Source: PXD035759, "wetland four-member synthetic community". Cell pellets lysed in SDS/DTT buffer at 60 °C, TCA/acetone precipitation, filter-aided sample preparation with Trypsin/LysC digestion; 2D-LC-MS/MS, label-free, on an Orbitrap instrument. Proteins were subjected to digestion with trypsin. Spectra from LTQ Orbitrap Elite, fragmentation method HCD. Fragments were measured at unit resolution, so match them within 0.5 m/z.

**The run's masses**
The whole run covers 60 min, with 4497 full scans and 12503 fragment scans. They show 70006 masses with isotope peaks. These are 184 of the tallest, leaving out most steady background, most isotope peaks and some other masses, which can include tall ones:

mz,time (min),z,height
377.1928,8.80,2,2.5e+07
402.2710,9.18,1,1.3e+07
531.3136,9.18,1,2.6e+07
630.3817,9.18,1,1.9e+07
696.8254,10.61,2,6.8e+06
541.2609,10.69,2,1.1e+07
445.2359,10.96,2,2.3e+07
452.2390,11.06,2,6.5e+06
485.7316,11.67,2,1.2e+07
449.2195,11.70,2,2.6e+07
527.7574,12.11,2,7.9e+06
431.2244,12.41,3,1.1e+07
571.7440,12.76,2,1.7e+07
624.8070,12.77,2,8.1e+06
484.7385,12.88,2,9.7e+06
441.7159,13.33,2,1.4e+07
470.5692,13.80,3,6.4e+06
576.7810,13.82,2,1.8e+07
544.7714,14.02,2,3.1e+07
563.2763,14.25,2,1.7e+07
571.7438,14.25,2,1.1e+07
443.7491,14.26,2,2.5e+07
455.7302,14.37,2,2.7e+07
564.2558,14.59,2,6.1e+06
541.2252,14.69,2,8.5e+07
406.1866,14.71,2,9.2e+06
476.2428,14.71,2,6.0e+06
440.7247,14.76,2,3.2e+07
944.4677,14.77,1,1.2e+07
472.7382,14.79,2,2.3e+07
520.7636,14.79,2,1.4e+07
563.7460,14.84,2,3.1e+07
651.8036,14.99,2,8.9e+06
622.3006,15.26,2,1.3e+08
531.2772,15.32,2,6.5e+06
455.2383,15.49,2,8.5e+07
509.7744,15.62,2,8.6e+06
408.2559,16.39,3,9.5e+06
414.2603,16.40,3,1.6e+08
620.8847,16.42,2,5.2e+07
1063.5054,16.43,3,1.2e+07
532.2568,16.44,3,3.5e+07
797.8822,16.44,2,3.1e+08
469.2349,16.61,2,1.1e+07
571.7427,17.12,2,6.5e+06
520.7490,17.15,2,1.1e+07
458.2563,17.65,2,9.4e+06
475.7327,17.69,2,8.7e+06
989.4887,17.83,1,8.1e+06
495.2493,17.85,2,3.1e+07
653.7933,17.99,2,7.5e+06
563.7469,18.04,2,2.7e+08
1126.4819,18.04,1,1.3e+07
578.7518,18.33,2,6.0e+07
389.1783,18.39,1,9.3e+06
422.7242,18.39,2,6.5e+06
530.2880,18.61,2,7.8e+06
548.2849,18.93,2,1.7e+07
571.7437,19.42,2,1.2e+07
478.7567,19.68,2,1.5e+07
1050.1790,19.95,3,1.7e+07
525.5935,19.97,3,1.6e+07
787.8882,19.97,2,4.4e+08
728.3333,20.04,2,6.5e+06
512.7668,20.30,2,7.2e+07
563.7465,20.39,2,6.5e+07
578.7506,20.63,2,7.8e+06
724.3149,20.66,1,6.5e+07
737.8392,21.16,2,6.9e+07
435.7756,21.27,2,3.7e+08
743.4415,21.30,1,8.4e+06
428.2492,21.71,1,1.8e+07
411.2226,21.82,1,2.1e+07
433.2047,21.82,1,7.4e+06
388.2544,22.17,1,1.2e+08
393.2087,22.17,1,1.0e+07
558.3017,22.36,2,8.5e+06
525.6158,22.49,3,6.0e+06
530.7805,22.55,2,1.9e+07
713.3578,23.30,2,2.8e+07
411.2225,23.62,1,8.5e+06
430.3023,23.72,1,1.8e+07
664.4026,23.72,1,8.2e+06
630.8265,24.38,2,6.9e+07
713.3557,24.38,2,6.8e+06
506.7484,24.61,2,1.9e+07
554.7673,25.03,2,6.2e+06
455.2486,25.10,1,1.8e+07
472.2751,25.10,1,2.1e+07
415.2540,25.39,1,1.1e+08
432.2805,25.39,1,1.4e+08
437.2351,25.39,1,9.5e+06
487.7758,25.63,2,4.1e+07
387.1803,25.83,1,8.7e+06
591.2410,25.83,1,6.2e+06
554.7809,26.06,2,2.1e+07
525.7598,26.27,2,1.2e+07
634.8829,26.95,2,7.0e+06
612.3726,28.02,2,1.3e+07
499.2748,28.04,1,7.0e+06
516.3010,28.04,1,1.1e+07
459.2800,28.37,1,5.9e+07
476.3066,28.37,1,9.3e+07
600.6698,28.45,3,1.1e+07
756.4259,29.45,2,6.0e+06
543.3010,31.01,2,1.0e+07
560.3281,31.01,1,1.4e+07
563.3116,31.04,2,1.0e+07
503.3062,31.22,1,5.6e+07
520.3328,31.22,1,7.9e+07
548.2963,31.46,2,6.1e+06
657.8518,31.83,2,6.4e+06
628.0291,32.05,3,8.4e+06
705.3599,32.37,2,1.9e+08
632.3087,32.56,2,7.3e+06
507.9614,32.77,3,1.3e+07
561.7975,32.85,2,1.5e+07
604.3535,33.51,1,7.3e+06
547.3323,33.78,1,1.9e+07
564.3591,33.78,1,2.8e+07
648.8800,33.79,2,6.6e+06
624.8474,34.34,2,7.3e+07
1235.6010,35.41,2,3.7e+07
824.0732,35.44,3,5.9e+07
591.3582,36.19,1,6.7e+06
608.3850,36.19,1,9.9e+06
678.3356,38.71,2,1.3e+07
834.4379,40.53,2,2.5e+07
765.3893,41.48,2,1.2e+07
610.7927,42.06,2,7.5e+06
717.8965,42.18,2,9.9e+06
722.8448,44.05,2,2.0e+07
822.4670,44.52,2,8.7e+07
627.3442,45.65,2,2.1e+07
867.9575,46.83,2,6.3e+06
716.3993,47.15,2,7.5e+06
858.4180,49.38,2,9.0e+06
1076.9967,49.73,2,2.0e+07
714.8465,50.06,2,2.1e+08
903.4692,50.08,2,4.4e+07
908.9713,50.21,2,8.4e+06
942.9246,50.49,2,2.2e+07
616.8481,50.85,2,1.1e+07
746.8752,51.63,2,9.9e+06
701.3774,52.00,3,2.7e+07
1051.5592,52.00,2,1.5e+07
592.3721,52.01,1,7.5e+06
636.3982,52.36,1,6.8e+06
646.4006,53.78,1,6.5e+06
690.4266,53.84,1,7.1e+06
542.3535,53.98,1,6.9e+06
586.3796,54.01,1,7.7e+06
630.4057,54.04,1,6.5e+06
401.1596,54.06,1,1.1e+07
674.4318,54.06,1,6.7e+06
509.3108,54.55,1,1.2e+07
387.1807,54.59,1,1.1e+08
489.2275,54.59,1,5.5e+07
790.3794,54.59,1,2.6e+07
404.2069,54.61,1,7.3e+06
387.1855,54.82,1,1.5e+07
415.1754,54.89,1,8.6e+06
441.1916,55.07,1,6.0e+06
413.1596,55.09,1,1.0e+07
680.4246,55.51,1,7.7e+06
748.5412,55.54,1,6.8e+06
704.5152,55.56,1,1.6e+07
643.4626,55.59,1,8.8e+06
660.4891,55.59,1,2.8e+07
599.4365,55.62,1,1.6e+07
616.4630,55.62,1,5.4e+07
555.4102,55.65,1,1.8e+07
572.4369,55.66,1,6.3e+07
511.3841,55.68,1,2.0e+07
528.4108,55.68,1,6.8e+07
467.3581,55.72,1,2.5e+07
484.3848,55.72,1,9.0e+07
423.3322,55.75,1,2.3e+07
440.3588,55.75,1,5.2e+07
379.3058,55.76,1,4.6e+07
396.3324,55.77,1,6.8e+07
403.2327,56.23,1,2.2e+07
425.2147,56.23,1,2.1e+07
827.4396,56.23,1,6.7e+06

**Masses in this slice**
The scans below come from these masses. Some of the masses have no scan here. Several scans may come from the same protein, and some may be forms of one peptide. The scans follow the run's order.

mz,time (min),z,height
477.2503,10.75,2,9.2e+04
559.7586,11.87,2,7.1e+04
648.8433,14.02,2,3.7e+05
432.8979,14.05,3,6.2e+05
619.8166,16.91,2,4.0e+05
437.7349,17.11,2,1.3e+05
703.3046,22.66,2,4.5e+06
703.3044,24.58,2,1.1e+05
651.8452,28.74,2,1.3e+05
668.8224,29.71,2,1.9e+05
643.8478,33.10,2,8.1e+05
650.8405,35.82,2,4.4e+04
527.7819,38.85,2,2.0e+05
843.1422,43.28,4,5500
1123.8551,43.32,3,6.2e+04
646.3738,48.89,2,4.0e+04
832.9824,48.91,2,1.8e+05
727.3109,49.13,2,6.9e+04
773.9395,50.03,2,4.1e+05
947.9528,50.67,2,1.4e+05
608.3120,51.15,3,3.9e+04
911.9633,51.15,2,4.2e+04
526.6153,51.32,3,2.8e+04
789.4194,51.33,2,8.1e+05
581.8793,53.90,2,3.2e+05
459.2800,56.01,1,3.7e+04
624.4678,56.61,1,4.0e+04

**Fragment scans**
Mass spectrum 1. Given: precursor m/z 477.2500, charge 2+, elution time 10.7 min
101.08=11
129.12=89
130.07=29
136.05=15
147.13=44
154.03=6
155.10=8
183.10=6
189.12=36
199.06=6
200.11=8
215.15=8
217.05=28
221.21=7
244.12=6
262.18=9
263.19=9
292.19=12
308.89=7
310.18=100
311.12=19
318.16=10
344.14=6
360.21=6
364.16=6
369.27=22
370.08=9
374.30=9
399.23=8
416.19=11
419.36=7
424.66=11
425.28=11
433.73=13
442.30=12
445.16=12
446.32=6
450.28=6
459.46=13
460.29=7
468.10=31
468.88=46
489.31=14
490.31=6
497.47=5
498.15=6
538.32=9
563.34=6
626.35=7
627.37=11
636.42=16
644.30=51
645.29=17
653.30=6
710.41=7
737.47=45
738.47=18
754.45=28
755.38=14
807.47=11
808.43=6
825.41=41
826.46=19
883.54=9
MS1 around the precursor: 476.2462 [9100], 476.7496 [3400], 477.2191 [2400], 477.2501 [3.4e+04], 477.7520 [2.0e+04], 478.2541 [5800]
Peptide call: KATDIDYK (0.99)
Protein: Small ribosomal subunit protein bS18 (rpsR, B8I3W8)
Assignments:
310.18 → y2
129.12 → y1-H2O
644.30 → b6
147.13 → y1
825.41 → y7
468.10 → prec-H2O++
754.45 → y6
826.46 → y7 isotope
645.29 → b6 isotope
136.05 → imm Y
755.38 → y6 isotope
292.19 → y2-H2O
416.19 → b4
425.28 → y3
101.08 → a1
807.47 → b7
627.37 → b6-NH3
538.32 → y4
399.23 → b4-NH3
200.11 → b2
626.35 → b6-H2O
183.10 → b2-NH3
653.30 → y5

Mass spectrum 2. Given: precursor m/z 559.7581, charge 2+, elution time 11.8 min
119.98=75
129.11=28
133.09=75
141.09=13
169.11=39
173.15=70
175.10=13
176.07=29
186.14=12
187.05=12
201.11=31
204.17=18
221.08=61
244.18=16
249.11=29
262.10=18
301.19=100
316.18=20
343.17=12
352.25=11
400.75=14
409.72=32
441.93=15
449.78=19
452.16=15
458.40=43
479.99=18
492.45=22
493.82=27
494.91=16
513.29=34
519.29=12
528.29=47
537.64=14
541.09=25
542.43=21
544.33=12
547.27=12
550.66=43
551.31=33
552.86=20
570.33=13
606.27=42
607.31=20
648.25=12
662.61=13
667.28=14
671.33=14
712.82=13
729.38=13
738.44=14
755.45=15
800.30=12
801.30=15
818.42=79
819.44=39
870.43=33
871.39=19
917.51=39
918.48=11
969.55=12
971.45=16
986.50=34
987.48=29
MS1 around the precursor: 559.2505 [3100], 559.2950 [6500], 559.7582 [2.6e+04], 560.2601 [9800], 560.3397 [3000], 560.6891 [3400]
Peptide call: FTDKNPDPAN (0.99)
Protein: Stage 0 sporulation protein A homolog (Ccel_2106, B8I418)
Assignments:
301.19 → y3
818.42 → b7
133.09 → y1
221.08 → a2
458.40 → b8++
550.66 → prec-H2O++
606.27 → b5
819.44 → b7 isotope
513.29 → y5
986.50 → b9
870.43 → y8
409.72 → b7++
249.11 → b2
607.31 → b5 isotope
871.39 → y8 isotope
204.17 → y2
971.45 → y9
755.45 → y7
801.30 → b7-NH3
186.14 → y2-H2O
800.30 → b7-H2O
969.55 → b9-NH3

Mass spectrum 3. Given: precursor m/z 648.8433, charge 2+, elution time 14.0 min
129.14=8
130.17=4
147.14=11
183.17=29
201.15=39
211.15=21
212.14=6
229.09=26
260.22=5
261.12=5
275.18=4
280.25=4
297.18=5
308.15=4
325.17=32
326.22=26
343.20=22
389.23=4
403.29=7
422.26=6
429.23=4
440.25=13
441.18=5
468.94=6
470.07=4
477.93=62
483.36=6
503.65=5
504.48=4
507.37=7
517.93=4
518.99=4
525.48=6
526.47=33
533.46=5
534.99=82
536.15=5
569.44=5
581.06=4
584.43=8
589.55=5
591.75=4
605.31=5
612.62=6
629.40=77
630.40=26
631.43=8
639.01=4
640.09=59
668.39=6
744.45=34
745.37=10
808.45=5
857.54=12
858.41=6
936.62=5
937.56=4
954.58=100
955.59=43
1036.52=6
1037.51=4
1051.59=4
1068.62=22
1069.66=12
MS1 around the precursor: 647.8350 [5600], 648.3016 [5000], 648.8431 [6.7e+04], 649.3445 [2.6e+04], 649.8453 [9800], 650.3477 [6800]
Peptide call: EVNPIDPEGAKK (0.99)
Protein: 4-hydroxy-3-methylbut-2-enyl diphosphate reductase (ispH, B8I2T6)
Assignments:
954.58 → y9
534.99 → y10++
629.40 → y6
477.93 → y9++
640.09 → prec-H2O++
955.59 → y9 isotope
201.15 → a2
744.45 → y7
325.17 → b3-H2O
630.40 → y6 isotope
229.09 → b2
1068.62 → y10
343.20 → b3
211.15 → b2-H2O
440.25 → b4
857.54 → y8
1069.66 → y10 isotope
147.14 → y1
745.37 → y7 isotope
584.43 → y11++
129.14 → y1-H2O
403.29 → y4
422.26 → b4-H2O
858.41 → y8 isotope
668.39 → b6
441.18 → b4 isotope
936.62 → y9-H2O
429.23 → y8++
275.18 → y2
1051.59 → y10-NH3

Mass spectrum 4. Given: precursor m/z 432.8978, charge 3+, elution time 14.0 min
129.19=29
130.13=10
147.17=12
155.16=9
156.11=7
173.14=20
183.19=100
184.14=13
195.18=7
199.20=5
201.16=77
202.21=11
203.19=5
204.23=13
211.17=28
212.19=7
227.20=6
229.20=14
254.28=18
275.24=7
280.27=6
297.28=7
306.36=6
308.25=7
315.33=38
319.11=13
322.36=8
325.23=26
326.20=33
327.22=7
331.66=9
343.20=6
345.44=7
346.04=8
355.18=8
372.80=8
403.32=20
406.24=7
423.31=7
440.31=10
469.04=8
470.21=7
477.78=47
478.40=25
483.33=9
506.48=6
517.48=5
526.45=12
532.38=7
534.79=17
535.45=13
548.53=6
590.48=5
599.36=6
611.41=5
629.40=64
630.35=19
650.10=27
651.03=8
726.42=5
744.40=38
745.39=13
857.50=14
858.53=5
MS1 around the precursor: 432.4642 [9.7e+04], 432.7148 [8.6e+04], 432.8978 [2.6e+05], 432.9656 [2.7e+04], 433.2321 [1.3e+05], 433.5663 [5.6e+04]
The same neutral mass as scan 3, at another charge and at about the same time. The peaks in common include scan 3's y1, y2, y4, y6, y7, y8, y9++ and y10++.
Peptide call: EVNPIDPEGAKK (0.99)
Protein: 4-hydroxy-3-methylbut-2-enyl diphosphate reductase (ispH, B8I2T6)
Assignments:
201.16 → a2
629.40 → y6
477.78 → y9++
315.33 → y6++
744.40 → y7
211.17 → b2-H2O
325.23 → b3-H2O
403.32 → y4
630.35 → y6 isotope
534.79 → y10++
857.50 → y8
229.20 → b2
745.39 → y7 isotope
319.11 → y9+++
147.17 → y1
440.31 → b4
372.80 → y7++
423.31 → b4-NH3
532.38 → y5
275.24 → y2
343.20 → b3
858.53 → y8 isotope
726.42 → y7-H2O
611.41 → y6-H2O

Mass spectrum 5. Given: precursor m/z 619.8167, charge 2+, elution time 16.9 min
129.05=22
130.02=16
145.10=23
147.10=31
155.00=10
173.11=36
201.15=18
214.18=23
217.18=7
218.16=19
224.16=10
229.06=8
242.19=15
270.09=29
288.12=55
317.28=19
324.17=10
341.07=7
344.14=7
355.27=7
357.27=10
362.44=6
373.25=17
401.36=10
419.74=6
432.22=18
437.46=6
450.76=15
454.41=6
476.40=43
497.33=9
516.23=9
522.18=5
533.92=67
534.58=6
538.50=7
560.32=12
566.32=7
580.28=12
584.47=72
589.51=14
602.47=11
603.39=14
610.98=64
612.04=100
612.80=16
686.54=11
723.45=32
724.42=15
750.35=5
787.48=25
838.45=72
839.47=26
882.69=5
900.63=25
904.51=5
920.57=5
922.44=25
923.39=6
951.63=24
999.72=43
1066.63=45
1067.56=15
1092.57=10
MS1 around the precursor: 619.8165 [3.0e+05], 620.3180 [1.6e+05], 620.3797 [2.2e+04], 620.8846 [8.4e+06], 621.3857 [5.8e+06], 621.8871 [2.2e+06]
Peptide call: ATDIDYKDVAK (0.99)
Protein: Small ribosomal subunit protein bS18 (rpsR, B8I3W8)
Assignments:
838.45 → y7
584.47 → y10++
533.92 → y9++
610.98 → prec-H2O++
288.12 → b3
1066.63 → y9
476.40 → y8++
173.11 → b2
723.45 → y6
147.10 → y1
270.09 → b3-H2O
839.47 → y7 isotope
922.44 → b8
951.63 → y8
145.10 → a2
129.05 → y1-H2O
317.28 → y3
218.16 → y2
201.15 → y2-NH3
432.22 → y4
373.25 → a4
1067.56 → y9 isotope
724.42 → y6 isotope
560.32 → y5
1092.57 → b10
401.36 → b4
155.00 → b2-H2O
516.23 → b5
419.74 → y7++
362.44 → y6++
923.39 → b8 isotope
904.51 → b8-H2O

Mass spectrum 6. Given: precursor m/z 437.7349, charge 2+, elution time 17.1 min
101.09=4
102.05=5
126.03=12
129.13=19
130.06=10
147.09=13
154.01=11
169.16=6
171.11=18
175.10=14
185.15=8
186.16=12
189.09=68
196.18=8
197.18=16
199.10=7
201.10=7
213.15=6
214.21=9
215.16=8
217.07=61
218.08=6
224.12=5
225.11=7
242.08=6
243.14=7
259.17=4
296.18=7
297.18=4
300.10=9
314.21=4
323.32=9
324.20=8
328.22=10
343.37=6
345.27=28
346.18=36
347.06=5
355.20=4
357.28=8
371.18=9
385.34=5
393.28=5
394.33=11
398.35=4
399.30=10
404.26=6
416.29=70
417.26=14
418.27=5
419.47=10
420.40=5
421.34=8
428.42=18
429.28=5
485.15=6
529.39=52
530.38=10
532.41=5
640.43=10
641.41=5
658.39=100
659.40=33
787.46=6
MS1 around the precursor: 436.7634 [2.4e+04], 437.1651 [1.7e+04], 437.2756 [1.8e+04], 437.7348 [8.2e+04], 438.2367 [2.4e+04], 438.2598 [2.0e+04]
Peptide call: SEEIAGLR (0.99)
Protein: DNA repair protein RadA (Ccel_0336, B8I5Q5)
Assignments:
658.39 → y6
416.29 → y4
189.09 → a2
217.07 → b2
529.39 → y5
346.18 → b3
659.40 → y6 isotope
345.27 → y3
417.26 → y4 isotope
175.10 → y1
394.33 → y7++
530.38 → y5 isotope
328.22 → y3-NH3 or b3-H2O
640.43 → y6-H2O
399.30 → y4-NH3
199.10 → b2-H2O
787.46 → y7

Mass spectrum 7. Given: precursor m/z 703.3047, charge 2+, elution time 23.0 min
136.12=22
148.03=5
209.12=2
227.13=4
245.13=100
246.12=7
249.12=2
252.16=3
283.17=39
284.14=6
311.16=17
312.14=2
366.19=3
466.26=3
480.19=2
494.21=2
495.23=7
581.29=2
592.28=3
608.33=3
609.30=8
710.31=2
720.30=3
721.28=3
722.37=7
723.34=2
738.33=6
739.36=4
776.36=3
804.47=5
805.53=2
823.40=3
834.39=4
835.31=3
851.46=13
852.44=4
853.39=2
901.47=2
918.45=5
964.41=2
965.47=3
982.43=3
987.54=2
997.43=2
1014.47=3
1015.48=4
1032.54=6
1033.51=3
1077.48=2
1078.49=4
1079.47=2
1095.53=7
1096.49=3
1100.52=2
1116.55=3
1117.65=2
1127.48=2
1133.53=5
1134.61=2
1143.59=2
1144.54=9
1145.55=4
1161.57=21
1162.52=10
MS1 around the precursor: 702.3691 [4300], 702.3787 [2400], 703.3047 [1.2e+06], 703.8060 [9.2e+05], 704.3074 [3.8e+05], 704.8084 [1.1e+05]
Peptide call: FYLENHNNEPE (0.99)
Protein: UPF0297 protein Ccel_2240 (Ccel_2240, B8I4S8)
Assignments:
245.13 → y2
283.17 → a2
136.12 → imm Y
1161.57 → b9
311.16 → b2
1162.52 → b9 isotope
1144.54 → b9-NH3
1095.53 → y9
722.37 → y6-NH3
1032.54 → b8
1133.53 → a9
804.47 → b6
918.45 → b7
148.03 → y1
1015.48 → b8-NH3
1145.55 → b9-NH3 isotope
1078.49 → y9-NH3
227.13 → y2-H2O
721.28 → y6-H2O
1096.49 → y9 isotope
1014.47 → b8-H2O
982.43 → y8
965.47 → y8-NH3
1033.51 → b8 isotope
964.41 → y8-H2O
723.34 → y6-NH3 isotope
805.53 → b6 isotope
1079.47 → y9-NH3 isotope
1143.59 → b9-H2O
1077.48 → y9-H2O
901.47 → b7-NH3

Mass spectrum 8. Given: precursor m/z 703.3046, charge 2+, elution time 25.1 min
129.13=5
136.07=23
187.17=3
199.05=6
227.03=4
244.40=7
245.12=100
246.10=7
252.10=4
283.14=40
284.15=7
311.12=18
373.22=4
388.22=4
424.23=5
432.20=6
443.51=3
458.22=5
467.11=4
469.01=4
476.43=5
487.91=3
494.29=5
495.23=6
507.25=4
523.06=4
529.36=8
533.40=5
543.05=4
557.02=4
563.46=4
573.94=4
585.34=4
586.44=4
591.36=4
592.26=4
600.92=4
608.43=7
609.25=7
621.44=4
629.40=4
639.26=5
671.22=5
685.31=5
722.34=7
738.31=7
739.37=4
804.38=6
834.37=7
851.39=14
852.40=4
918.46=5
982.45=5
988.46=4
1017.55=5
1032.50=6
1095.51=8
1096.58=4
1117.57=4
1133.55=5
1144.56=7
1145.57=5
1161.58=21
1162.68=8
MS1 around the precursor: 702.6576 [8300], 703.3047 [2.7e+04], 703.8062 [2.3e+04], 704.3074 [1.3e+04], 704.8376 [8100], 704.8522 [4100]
The same precursor as scan 7, but 2 min later. Shared peaks include scan 7's b2, b6, b7, b8, b9, y2, y8 and y9.
Peptide call: FYLENHNNEPE (0.99)
Protein: UPF0297 protein Ccel_2240 (Ccel_2240, B8I4S8)
Assignments:
245.12 → y2
283.14 → a2
136.07 → imm Y
1161.58 → b9
311.12 → b2
1095.51 → y9
1162.68 → b9 isotope
722.34 → y6-NH3
1144.56 → b9-NH3
1032.50 → b8
804.38 → b6
1145.57 → b9-NH3 isotope
1133.55 → a9
982.45 → y8
424.23 → b3
918.46 → b7
1096.58 → y9 isotope
227.03 → y2-H2O

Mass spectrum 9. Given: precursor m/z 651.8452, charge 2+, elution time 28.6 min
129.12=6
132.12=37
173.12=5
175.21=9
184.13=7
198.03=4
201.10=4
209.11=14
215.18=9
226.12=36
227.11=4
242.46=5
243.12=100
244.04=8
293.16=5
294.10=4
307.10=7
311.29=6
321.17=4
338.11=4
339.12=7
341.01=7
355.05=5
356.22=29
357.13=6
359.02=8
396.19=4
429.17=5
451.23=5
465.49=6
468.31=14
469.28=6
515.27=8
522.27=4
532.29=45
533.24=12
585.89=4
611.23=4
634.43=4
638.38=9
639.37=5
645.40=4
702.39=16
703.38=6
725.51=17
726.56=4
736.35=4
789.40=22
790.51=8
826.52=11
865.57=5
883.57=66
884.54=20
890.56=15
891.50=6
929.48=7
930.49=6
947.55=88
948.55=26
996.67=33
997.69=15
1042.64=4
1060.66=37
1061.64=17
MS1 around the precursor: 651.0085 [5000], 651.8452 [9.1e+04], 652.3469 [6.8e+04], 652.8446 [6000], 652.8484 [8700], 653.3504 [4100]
Peptide call: NQIGTSGIPM[Oxidation]IR (0.99)
Protein: SLH domain-containing protein (Ccel_0846, B8I8I8)
Assignments:
243.12 → b2
947.55 → y9
532.29 → y4
1060.66 → y10
226.12 → b2-NH3
356.22 → b3
948.55 → y9 isotope
789.40 → y7
1061.64 → y10 isotope
702.39 → y6
890.56 → y8
533.24 → y4 isotope
175.21 → y1
215.18 → a2
515.27 → y4-NH3
790.51 → y7 isotope
929.48 → y9-H2O
339.12 → b3-NH3
357.13 → b3 isotope
703.38 → y6 isotope
891.50 → y8 isotope
396.19 → b4-NH3
645.40 → y5
338.11 → b3-H2O
1042.64 → y10-H2O

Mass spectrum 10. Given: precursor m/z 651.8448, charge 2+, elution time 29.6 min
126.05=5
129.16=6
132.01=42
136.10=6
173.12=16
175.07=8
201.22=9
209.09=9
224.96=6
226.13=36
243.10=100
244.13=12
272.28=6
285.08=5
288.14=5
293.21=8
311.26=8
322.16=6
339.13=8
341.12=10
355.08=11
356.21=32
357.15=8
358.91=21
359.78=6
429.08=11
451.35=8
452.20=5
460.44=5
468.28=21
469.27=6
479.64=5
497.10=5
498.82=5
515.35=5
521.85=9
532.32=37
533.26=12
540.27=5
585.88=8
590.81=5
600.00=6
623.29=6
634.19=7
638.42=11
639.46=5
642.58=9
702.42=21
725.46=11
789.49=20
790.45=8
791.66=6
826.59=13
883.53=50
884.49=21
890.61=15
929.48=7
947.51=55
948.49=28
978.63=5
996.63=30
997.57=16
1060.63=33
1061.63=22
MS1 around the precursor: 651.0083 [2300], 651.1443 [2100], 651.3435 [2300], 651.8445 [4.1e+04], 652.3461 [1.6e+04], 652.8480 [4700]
Same precursor as scan 9. The peaks in common include that scan's b3, y1, y4, y6, y7, y8, y9 and y10.
Peptide call: NQIGTSGIPM[Oxidation]IR (0.99)
Protein: SLH domain-containing protein (Ccel_0846, B8I8I8)
Assignments:
243.10 → b2
947.51 → y9
532.32 → y4
226.13 → b2-NH3
1060.63 → y10
356.21 → b3
948.49 → y9 isotope
1061.63 → y10 isotope
702.42 → y6
789.49 → y7
890.61 → y8
533.26 → y4 isotope
521.85 → y10-H2O++
339.13 → b3-NH3
790.45 → y7 isotope
357.15 → b3 isotope
585.88 → y11-H2O++
175.07 → y1
929.48 → y9-H2O
288.14 → y2
515.35 → y4-NH3

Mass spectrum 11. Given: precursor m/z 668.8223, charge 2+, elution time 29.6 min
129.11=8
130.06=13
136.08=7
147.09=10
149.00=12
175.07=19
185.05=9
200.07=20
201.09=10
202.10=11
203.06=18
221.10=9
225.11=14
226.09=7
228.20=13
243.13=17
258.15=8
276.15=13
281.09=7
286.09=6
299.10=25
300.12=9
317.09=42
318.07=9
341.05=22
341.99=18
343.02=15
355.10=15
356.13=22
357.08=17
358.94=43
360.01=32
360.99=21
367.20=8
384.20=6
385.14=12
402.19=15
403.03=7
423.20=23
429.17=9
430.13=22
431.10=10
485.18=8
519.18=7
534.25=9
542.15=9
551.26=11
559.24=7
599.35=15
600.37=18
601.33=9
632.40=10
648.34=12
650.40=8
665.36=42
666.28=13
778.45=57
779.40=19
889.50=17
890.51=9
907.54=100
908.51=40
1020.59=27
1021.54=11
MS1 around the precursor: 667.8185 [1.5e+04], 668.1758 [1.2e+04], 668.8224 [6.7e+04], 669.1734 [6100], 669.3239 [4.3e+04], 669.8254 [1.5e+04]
Peptide call: DSNIEINQFEK (0.99)
Protein: Transcriptional regulator, XRE family (Ccel_0958, B8I961)
Assignments:
907.54 → y7
778.45 → y6
665.36 → y5
317.09 → b3
908.51 → y7 isotope
1020.59 → y8
299.10 → b3-H2O
423.20 → y3
430.13 → b4
175.07 → a2
779.40 → y6 isotope
203.06 → b2
402.19 → a4
666.28 → y5 isotope
276.15 → y2
130.06 → y1-NH3
648.34 → y5-NH3
1021.54 → y8 isotope
551.26 → y4
147.09 → y1
542.15 → b5-NH3
185.05 → b2-H2O
534.25 → y4-NH3
258.15 → y2-H2O
129.11 → y1-H2O
559.24 → b5

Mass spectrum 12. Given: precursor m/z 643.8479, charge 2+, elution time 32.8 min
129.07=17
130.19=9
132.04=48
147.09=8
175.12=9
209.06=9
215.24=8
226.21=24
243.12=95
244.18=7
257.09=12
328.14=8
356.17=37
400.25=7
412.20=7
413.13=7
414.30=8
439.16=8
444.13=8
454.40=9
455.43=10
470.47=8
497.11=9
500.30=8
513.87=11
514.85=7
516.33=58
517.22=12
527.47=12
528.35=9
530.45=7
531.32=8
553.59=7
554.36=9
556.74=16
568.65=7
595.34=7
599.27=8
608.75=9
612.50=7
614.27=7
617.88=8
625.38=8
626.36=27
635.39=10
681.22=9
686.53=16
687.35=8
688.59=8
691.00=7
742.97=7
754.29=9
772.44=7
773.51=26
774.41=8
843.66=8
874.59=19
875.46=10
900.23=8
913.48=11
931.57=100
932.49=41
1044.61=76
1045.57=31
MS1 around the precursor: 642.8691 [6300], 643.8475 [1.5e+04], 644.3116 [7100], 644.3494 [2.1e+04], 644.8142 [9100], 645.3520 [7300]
Compared with scan 10, this peptide measures about 15.99 Da lighter. The peaks in common include scan 10's b2, b3 and y1. Shifted by that mass: scan 10's y4 to 516.33, y6 to 686.53, y7 to 773.51, y8 to 874.59, y9 to 931.57.
Peptide call: NQIGTSGIPMIR (0.99)
Protein: SLH domain-containing protein (Ccel_0846, B8I8I8)
Assignments:
931.57 → y9
243.12 → b2
1044.61 → y10
516.33 → y4
932.49 → y9 isotope
356.17 → b3
1045.57 → y10 isotope
773.51 → y7
226.21 → b2-NH3
874.59 → y8
686.53 → y6
517.22 → y4 isotope
513.87 → y10-H2O++
913.48 → y9-H2O
875.46 → y8 isotope
175.12 → y1
215.24 → a2
774.41 → y7 isotope
328.14 → a3
687.35 → y6 isotope
612.50 → y5-NH3

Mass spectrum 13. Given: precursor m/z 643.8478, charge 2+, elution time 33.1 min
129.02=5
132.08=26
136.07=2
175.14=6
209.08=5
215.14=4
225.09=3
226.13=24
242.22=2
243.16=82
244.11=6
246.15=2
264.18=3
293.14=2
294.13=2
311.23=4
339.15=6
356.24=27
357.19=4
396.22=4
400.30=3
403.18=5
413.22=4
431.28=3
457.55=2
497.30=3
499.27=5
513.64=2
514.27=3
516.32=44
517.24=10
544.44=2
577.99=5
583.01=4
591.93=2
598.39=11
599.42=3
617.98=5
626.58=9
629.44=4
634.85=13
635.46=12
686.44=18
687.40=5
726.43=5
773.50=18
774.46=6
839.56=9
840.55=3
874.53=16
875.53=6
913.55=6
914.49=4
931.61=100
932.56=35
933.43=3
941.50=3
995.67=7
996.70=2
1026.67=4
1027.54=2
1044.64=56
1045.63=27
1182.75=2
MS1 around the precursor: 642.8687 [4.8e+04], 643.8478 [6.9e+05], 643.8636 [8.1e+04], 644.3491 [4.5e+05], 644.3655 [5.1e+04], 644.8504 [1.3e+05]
Same precursor as scan 12 and at about the same time. The peaks in common include scan 12's b3, y1, y4, y6, y7, y8, y9 and y10.
Peptide call: NQIGTSGIPMIR (0.99)
Protein: SLH domain-containing protein (Ccel_0846, B8I8I8)
Assignments:
931.61 → y9
243.16 → b2
1044.64 → y10
516.32 → y4
932.56 → y9 isotope
356.24 → b3
1045.63 → y10 isotope
226.13 → b2-NH3
773.50 → y7
686.44 → y6
874.53 → y8
634.85 → prec-H2O++
517.24 → y4 isotope
175.14 → y1
774.46 → y7 isotope
913.55 → y9-H2O
339.15 → b3-NH3
875.53 → y8 isotope
687.40 → y6 isotope
499.27 → y4-NH3
215.14 → a2
629.44 → y5
1026.67 → y10-H2O
413.22 → b4
357.19 → b3 isotope
396.22 → b4-NH3
225.09 → b2-H2O
514.27 → b5
497.30 → b5-NH3

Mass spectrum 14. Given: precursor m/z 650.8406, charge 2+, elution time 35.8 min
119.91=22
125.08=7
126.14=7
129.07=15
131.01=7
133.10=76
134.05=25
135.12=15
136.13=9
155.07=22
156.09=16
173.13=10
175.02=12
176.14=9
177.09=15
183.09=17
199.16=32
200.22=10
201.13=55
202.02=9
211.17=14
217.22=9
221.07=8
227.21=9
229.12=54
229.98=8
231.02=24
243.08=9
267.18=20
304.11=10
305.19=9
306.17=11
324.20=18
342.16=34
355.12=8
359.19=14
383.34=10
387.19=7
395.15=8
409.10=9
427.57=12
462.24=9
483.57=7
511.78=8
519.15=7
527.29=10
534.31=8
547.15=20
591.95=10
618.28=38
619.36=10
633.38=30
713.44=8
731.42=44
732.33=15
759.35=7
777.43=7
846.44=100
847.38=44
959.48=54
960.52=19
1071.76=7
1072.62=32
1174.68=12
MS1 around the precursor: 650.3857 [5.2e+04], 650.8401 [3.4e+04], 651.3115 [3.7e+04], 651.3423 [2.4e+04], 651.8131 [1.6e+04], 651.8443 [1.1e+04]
Peptide call: EVLIDIANEER (0.99)
Protein: Rubrerythrin diiron-binding domain-containing protein (MCON_0496, F4BWM5, Methanothrix soehngenii)
Assignments:
846.44 → y7
201.13 → a2
959.48 → y8
229.12 → b2
847.38 → y7 isotope
731.42 → y6
618.28 → y5
342.16 → b3
1072.62 → y9
547.15 → y4
960.52 → y8 isotope
324.20 → b3-H2O
732.33 → y6 isotope
211.17 → b2-H2O
175.02 → y1
304.11 → y2
619.36 → y5 isotope
713.44 → y6-H2O

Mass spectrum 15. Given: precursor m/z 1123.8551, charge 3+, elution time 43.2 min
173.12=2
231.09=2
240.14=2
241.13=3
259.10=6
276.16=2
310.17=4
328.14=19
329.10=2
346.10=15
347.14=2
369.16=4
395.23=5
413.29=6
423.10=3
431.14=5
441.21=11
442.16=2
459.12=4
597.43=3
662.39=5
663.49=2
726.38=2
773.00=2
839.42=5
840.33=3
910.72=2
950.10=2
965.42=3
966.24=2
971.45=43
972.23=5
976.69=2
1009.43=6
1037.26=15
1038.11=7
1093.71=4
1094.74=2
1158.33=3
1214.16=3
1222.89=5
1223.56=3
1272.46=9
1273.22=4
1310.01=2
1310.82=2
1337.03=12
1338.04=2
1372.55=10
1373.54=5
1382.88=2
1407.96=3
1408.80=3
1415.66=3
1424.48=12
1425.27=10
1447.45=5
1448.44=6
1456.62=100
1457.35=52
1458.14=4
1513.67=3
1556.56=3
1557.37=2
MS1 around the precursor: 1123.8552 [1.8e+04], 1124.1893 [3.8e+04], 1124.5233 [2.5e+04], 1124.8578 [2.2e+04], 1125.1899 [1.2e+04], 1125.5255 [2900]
Peptide call: EESIPAAEVEELPNEHVEEM[Oxidation]TNTIGESIKE (0.98)
Protein: 4-hydroxy-3-methylbut-2-enyl diphosphate reductase (ispH, B8I2T6)
Assignments:
1456.62 → y26++
971.45 → y26+++
328.14 → b3-H2O
1037.26 → y18++
346.10 → b3
1337.03 → y23++
441.21 → b4-H2O
1372.55 → y24++
1272.46 → y22++
1222.89 → y21++
662.39 → y6
1093.71 → y19++
459.12 → b4
1158.33 → y20++
1407.96 → y25++
1556.56 → y28++
241.13 → b2-H2O
231.09 → a2
442.16 → b4-H2O isotope
276.16 → y2
663.49 → y6 isotope

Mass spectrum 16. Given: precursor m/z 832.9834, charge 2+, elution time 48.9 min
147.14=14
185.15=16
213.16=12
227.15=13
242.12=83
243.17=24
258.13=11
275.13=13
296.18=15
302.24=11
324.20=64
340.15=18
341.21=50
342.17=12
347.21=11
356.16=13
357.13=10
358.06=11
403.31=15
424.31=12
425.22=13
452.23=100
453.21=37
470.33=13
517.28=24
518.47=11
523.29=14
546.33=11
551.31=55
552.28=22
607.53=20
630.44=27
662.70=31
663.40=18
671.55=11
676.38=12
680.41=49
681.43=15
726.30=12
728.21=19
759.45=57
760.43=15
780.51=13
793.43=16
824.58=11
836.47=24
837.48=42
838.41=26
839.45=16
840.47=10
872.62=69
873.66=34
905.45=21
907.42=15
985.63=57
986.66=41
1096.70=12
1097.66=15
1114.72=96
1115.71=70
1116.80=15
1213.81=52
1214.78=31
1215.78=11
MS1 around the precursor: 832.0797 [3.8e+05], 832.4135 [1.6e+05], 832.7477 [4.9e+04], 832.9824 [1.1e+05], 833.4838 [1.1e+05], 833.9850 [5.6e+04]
Peptide call: [Gln->pyro-Glu]-QVLQVEIIELNKQK (0.99)
Protein: 4-hydroxy-3-methylbut-2-enyl diphosphate reductase (ispH, B8I2T6)
Assignments:
452.23 → b4
1114.72 → y9
1115.71 → y9 isotope
872.62 → y7
324.20 → b3
985.63 → y8
759.45 → y6
551.31 → b5
1213.81 → y10
680.41 → b6
986.66 → y8 isotope
453.21 → b4 isotope
873.66 → y7 isotope
1214.78 → y10 isotope
630.44 → y5
517.28 → y4
552.28 → b5 isotope
607.53 → y10++
728.21 → y12++
663.40 → b6-NH3
793.43 → b7
403.31 → y3
760.43 → y6 isotope
1097.66 → y9-NH3
296.18 → a3
681.43 → b6 isotope
523.29 → a5
147.14 → y1
275.13 → y2
1096.70 → y9-H2O
424.31 → a4
258.13 → y2-NH3
671.55 → y11++

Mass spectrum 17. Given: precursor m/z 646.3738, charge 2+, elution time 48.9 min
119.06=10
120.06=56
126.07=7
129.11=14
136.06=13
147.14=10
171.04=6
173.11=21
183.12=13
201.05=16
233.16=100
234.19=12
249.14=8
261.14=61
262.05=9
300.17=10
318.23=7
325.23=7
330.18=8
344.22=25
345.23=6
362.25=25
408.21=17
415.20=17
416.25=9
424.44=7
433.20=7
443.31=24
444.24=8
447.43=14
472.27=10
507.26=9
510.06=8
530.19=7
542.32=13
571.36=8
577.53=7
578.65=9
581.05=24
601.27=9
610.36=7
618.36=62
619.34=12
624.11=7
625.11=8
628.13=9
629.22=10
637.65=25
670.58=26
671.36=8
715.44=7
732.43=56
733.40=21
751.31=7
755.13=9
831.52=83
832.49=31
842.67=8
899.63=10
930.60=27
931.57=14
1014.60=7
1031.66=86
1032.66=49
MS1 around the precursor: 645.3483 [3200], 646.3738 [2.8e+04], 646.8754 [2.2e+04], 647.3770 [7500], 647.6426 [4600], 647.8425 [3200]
Peptide call: LFTVVNPLFNK (0.99)
Protein: 4Fe-4S ferredoxin iron-sulfur binding domain protein (Ccel_1102, B8HZW1)
Assignments:
233.16 → a2
1031.66 → y9
831.52 → y7
618.36 → y5
261.14 → y2 or b2
120.06 → imm F
732.43 → y6
1032.66 → y9 isotope
832.49 → y7 isotope
930.60 → y8
637.65 → prec-H2O++
344.22 → b3-H2O
362.25 → b3
581.05 → y10-H2O++
443.31 → b4-H2O
733.40 → y6 isotope
408.21 → y3
931.57 → y8 isotope
129.11 → y1-H2O
542.32 → b5-H2O
619.34 → y5 isotope
147.14 → y1
433.20 → a4
715.44 → y6-NH3

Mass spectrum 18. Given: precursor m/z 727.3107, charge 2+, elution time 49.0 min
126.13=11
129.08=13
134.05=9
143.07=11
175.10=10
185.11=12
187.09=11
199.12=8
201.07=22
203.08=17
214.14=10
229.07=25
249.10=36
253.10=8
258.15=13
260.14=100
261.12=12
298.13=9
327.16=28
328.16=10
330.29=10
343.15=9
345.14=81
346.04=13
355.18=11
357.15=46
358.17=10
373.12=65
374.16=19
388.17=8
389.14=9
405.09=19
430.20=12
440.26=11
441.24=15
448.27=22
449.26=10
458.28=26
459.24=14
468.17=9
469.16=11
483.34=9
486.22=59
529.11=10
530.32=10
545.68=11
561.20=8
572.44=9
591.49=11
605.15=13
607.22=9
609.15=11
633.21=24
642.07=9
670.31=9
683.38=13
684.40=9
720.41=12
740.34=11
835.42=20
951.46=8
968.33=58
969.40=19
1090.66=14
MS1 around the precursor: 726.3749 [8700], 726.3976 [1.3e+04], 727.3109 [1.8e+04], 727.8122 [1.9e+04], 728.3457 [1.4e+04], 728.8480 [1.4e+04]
Peptide call: SDGIIPMQEFSDD (0.99)
Protein: 4-hydroxy-3-methylbut-2-enyl diphosphate reductase (ispH, B8I2T6)
Assignments:
260.14 → b3
345.14 → a4
373.12 → b4
486.22 → b5
968.33 → y8
249.10 → y2
458.28 → a5
969.40 → y8 isotope
374.16 → b4 isotope
203.08 → b2
185.11 → b2-H2O
355.18 → b4-H2O
740.34 → y6
175.10 → a2
134.05 → y1
468.17 → b5-H2O

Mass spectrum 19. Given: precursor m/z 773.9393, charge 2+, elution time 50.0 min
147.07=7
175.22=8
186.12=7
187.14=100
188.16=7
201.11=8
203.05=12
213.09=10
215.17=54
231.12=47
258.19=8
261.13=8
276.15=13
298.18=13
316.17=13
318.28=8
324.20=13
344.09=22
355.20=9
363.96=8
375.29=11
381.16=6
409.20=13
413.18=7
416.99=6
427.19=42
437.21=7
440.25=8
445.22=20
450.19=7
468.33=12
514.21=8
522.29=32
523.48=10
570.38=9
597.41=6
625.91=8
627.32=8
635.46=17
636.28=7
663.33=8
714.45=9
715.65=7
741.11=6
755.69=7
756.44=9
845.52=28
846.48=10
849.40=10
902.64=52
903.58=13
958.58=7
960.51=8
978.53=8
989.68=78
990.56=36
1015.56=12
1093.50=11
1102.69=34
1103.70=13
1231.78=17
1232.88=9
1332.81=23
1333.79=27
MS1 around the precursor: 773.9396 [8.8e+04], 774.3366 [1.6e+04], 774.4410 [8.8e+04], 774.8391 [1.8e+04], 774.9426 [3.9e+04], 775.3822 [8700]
Peptide call: TITEISGPLIFVEK (0.99)
Protein: A-type ATP synthase subunit B (atpB, F4BZ01, Methanothrix soehngenii)
Assignments:
187.14 → a2
989.68 → y9
215.17 → b2
902.64 → y8
427.19 → b4-H2O
990.56 → y9 isotope
1102.69 → y10
522.29 → y4
845.52 → y7
1332.81 → y12
445.22 → b4
1231.78 → y11
635.46 → y5
316.17 → b3
298.18 → b3-H2O
276.15 → y2
903.58 → y8 isotope
1103.70 → y10 isotope
375.29 → y3
846.48 → y7 isotope
523.48 → y4 isotope
714.45 → y13-H2O++
1232.88 → y11 isotope
627.32 → b6-H2O
258.19 → y2-H2O
147.07 → y1
636.28 → y5 isotope

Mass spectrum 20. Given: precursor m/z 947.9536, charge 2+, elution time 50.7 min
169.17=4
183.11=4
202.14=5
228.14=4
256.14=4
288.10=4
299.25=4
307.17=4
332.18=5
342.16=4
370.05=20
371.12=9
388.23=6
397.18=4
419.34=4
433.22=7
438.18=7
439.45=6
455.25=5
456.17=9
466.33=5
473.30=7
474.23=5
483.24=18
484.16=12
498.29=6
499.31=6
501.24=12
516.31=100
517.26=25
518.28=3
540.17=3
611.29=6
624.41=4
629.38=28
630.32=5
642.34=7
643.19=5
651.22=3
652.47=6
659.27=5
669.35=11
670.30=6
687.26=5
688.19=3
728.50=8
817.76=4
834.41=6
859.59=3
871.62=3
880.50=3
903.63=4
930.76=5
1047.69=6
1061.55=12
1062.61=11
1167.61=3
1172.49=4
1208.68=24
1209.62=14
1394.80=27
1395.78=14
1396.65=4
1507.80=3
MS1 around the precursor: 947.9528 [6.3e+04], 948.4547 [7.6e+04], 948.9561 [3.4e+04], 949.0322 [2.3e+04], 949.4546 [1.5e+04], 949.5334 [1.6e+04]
Peptide call: EGSNLWFDSMVIPSNAK (0.99)
Protein: Extracellular solute-binding protein family 1 (Ccel_0892, B8I8N1)
Assignments:
516.31 → y5
629.38 → y6
1394.80 → y12
517.26 → y5 isotope
1208.68 → y11
370.05 → b4-H2O
483.24 → b5-H2O
1209.62 → y11 isotope
1395.78 → y12 isotope
501.24 → b5
1061.55 → y10
669.35 → b6-H2O
728.50 → y7
473.30 → a5
498.29 → y5-H2O
834.41 → b7
611.29 → y6-H2O
388.23 → b4
687.26 → b6
630.32 → y6 isotope
332.18 → y3
659.27 → a6
256.14 → b3-H2O
419.34 → y4
169.17 → b2-H2O
859.59 → y8
1507.80 → y13
1167.61 → b10

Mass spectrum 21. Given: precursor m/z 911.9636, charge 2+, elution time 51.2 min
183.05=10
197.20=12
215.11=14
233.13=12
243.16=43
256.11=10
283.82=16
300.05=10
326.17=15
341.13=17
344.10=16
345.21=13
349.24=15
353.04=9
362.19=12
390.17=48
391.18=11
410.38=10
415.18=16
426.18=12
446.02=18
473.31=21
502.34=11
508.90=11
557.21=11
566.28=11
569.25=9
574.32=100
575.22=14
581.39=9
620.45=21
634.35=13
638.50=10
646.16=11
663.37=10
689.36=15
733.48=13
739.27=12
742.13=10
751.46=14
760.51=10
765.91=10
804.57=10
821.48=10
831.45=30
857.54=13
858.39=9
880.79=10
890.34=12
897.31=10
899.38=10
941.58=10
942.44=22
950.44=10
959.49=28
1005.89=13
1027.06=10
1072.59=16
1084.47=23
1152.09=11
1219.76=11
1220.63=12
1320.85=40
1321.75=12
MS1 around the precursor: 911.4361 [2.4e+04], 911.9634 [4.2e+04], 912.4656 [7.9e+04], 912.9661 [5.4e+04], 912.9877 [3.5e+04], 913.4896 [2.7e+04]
Peptide call: IEFITFIQAADPQDSK (0.99)
Protein: Transcriptional regulator, CdaR (Ccel_2908, B8I8A2)
Assignments:
574.32 → y5
390.17 → b3
243.16 → b2
1320.85 → y12
831.45 → y8
959.49 → y9
942.44 → y9-NH3
1072.59 → y10
349.24 → y3
689.36 → y6
751.46 → b6
575.22 → y5 isotope
215.11 → a2
733.48 → b6-H2O
362.19 → a3
1321.75 → y12 isotope
391.18 → b3 isotope
1219.76 → y11
760.51 → y7

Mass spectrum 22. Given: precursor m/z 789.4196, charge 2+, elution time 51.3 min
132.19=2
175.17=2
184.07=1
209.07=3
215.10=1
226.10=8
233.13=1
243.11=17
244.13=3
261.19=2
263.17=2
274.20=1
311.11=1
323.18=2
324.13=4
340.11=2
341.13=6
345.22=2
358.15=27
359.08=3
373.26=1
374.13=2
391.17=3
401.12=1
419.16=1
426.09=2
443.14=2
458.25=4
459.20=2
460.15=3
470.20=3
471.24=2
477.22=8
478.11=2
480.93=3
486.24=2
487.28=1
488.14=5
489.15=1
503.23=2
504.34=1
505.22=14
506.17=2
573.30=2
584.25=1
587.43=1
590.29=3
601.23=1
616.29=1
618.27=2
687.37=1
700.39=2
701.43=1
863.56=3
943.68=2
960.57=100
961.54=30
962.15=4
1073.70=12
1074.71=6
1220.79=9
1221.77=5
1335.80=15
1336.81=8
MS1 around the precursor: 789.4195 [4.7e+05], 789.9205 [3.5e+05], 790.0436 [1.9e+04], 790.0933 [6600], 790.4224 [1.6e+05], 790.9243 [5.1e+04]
Peptide call: NQDFIPYLELAVR (0.99)
Protein: Transcriptional regulator, XRE family (Ccel_0958, B8I961)
Assignments:
960.57 → y8
961.54 → y8 isotope
358.15 → b3
243.11 → b2
1335.80 → y11
505.22 → b4
1073.70 → y9
1220.79 → y10
1336.81 → y11 isotope
477.22 → a4
226.10 → b2-NH3
341.13 → b3-NH3
1074.71 → y9 isotope
488.14 → b4-NH3
1221.77 → y10 isotope
458.25 → y4
863.56 → y7
480.93 → y8++
590.29 → a5
359.08 → b3 isotope
175.17 → y1
700.39 → y6
618.27 → b5
506.17 → b4 isotope
943.68 → y8-NH3
345.22 → y3
601.23 → b5-NH3
274.20 → y2
489.15 → b4-NH3 isotope
701.43 → y6 isotope

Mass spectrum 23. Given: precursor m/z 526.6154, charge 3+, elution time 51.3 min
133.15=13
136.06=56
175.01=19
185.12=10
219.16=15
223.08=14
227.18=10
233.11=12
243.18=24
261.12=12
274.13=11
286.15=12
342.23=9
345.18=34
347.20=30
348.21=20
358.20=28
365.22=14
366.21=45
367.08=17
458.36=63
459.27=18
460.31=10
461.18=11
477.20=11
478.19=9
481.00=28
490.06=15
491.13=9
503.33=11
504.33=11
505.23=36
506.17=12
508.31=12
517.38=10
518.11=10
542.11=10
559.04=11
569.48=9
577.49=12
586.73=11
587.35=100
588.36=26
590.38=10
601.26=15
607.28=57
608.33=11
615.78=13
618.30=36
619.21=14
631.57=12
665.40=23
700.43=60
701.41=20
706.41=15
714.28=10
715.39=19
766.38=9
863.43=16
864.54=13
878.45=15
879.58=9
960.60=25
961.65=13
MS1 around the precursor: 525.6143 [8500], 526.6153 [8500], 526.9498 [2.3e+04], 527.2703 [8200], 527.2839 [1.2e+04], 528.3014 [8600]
Same neutral mass as scan 22, at another charge and at about the same time. Recurring here: scan 22's y1, y2, y3, y4, y6, y7, y8 and y8++.
Peptide call: NQDFIPYLELAVR (0.99)
Protein: Transcriptional regulator, XRE family (Ccel_0958, B8I961)
Assignments:
587.35 → y5
458.36 → y4
700.43 → y6
136.06 → imm Y
505.23 → b4
618.30 → b5
345.18 → y3
481.00 → y8++
358.20 → b3
588.36 → y5 isotope
960.60 → y8
243.18 → b2
701.41 → y6 isotope
715.39 → b6
175.01 → y1
459.27 → y4 isotope
863.43 → y7
601.26 → b5-NH3
878.45 → b7
619.21 → b5 isotope
961.65 → y8 isotope
506.17 → b4 isotope
274.13 → y2
477.20 → a4
879.58 → b7 isotope

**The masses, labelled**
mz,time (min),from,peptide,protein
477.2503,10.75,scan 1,KATDIDYK,rpsR
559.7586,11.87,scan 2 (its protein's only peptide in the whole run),FTDKNPDPAN,Stage 0 sporulation protein A homolog (B8I418) (rests on one peptide)
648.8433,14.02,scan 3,EVNPIDPEGAKK,ispH
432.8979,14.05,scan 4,EVNPIDPEGAKK,ispH
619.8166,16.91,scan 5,ATDIDYKDVAK,rpsR
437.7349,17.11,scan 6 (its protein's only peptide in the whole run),SEEIAGLR,DNA repair protein RadA (B8I5Q5) (rests on one peptide)
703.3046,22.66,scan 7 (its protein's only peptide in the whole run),FYLENHNNEPE,Ccel_2240 (rests on one peptide)
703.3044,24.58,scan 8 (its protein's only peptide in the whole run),FYLENHNNEPE,Ccel_2240 (rests on one peptide)
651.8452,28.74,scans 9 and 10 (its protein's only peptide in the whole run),NQIGTSGIPM[Oxidation]IR,SLH domain-containing protein (B8I8I8) (rests on one peptide)
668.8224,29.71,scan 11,DSNIEINQFEK,"Transcriptional regulator, XRE family (B8I961)"
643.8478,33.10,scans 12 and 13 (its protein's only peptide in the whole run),NQIGTSGIPMIR,SLH domain-containing protein (B8I8I8) (rests on one peptide)
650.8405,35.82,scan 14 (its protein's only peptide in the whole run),EVLIDIANEER,Rubrerythrin diiron-binding domain-containing protein (F4BWM5) (rests on one peptide)
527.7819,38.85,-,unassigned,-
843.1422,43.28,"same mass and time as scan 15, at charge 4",EESIPAAEVEELPNEHVEEM[Oxidation]TNTIGESIKE,ispH
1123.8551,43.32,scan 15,EESIPAAEVEELPNEHVEEM[Oxidation]TNTIGESIKE,ispH
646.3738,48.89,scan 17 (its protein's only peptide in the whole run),LFTVVNPLFNK,4Fe-4S ferredoxin iron-sulfur binding domain protein (B8HZW1) (rests on one peptide)
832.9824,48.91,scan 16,[Gln->pyro-Glu]-QVLQVEIIELNKQK,ispH
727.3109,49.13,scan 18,SDGIIPMQEFSDD,ispH
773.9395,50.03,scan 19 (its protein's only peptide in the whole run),TITEISGPLIFVEK,atpB (rests on one peptide)
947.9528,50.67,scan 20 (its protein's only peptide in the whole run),EGSNLWFDSMVIPSNAK,Extracellular solute-binding protein family 1 (B8I8N1) (rests on one peptide)
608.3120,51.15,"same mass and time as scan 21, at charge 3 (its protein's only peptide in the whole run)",IEFITFIQAADPQDSK,"Transcriptional regulator, CdaR (B8I8A2) (rests on one peptide)"
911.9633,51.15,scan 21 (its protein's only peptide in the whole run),IEFITFIQAADPQDSK,"Transcriptional regulator, CdaR (B8I8A2) (rests on one peptide)"
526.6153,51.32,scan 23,NQDFIPYLELAVR,"Transcriptional regulator, XRE family (B8I961)"
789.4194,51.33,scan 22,NQDFIPYLELAVR,"Transcriptional regulator, XRE family (B8I961)"
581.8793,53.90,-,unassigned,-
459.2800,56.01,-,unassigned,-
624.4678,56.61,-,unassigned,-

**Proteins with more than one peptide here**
- Scans 1 and 5: 2 peptides of Small ribosomal subunit protein bS18 (rpsR, B8I3W8). These scans cover residues 41-52 of its 97 residues.
- Scans 3, 4, 15, 16 and 18: 4 peptides of 4-hydroxy-3-methylbut-2-enyl diphosphate reductase (ispH, B8I2T6). These scans cover residues 325-337, 434-447 and 631-672 of its 672 residues.
- Scans 11, 22 and 23: 2 peptides of Transcriptional regulator, XRE family (Ccel_0958, B8I961). These scans cover residues 93-105 and 108-118 of its 133 residues.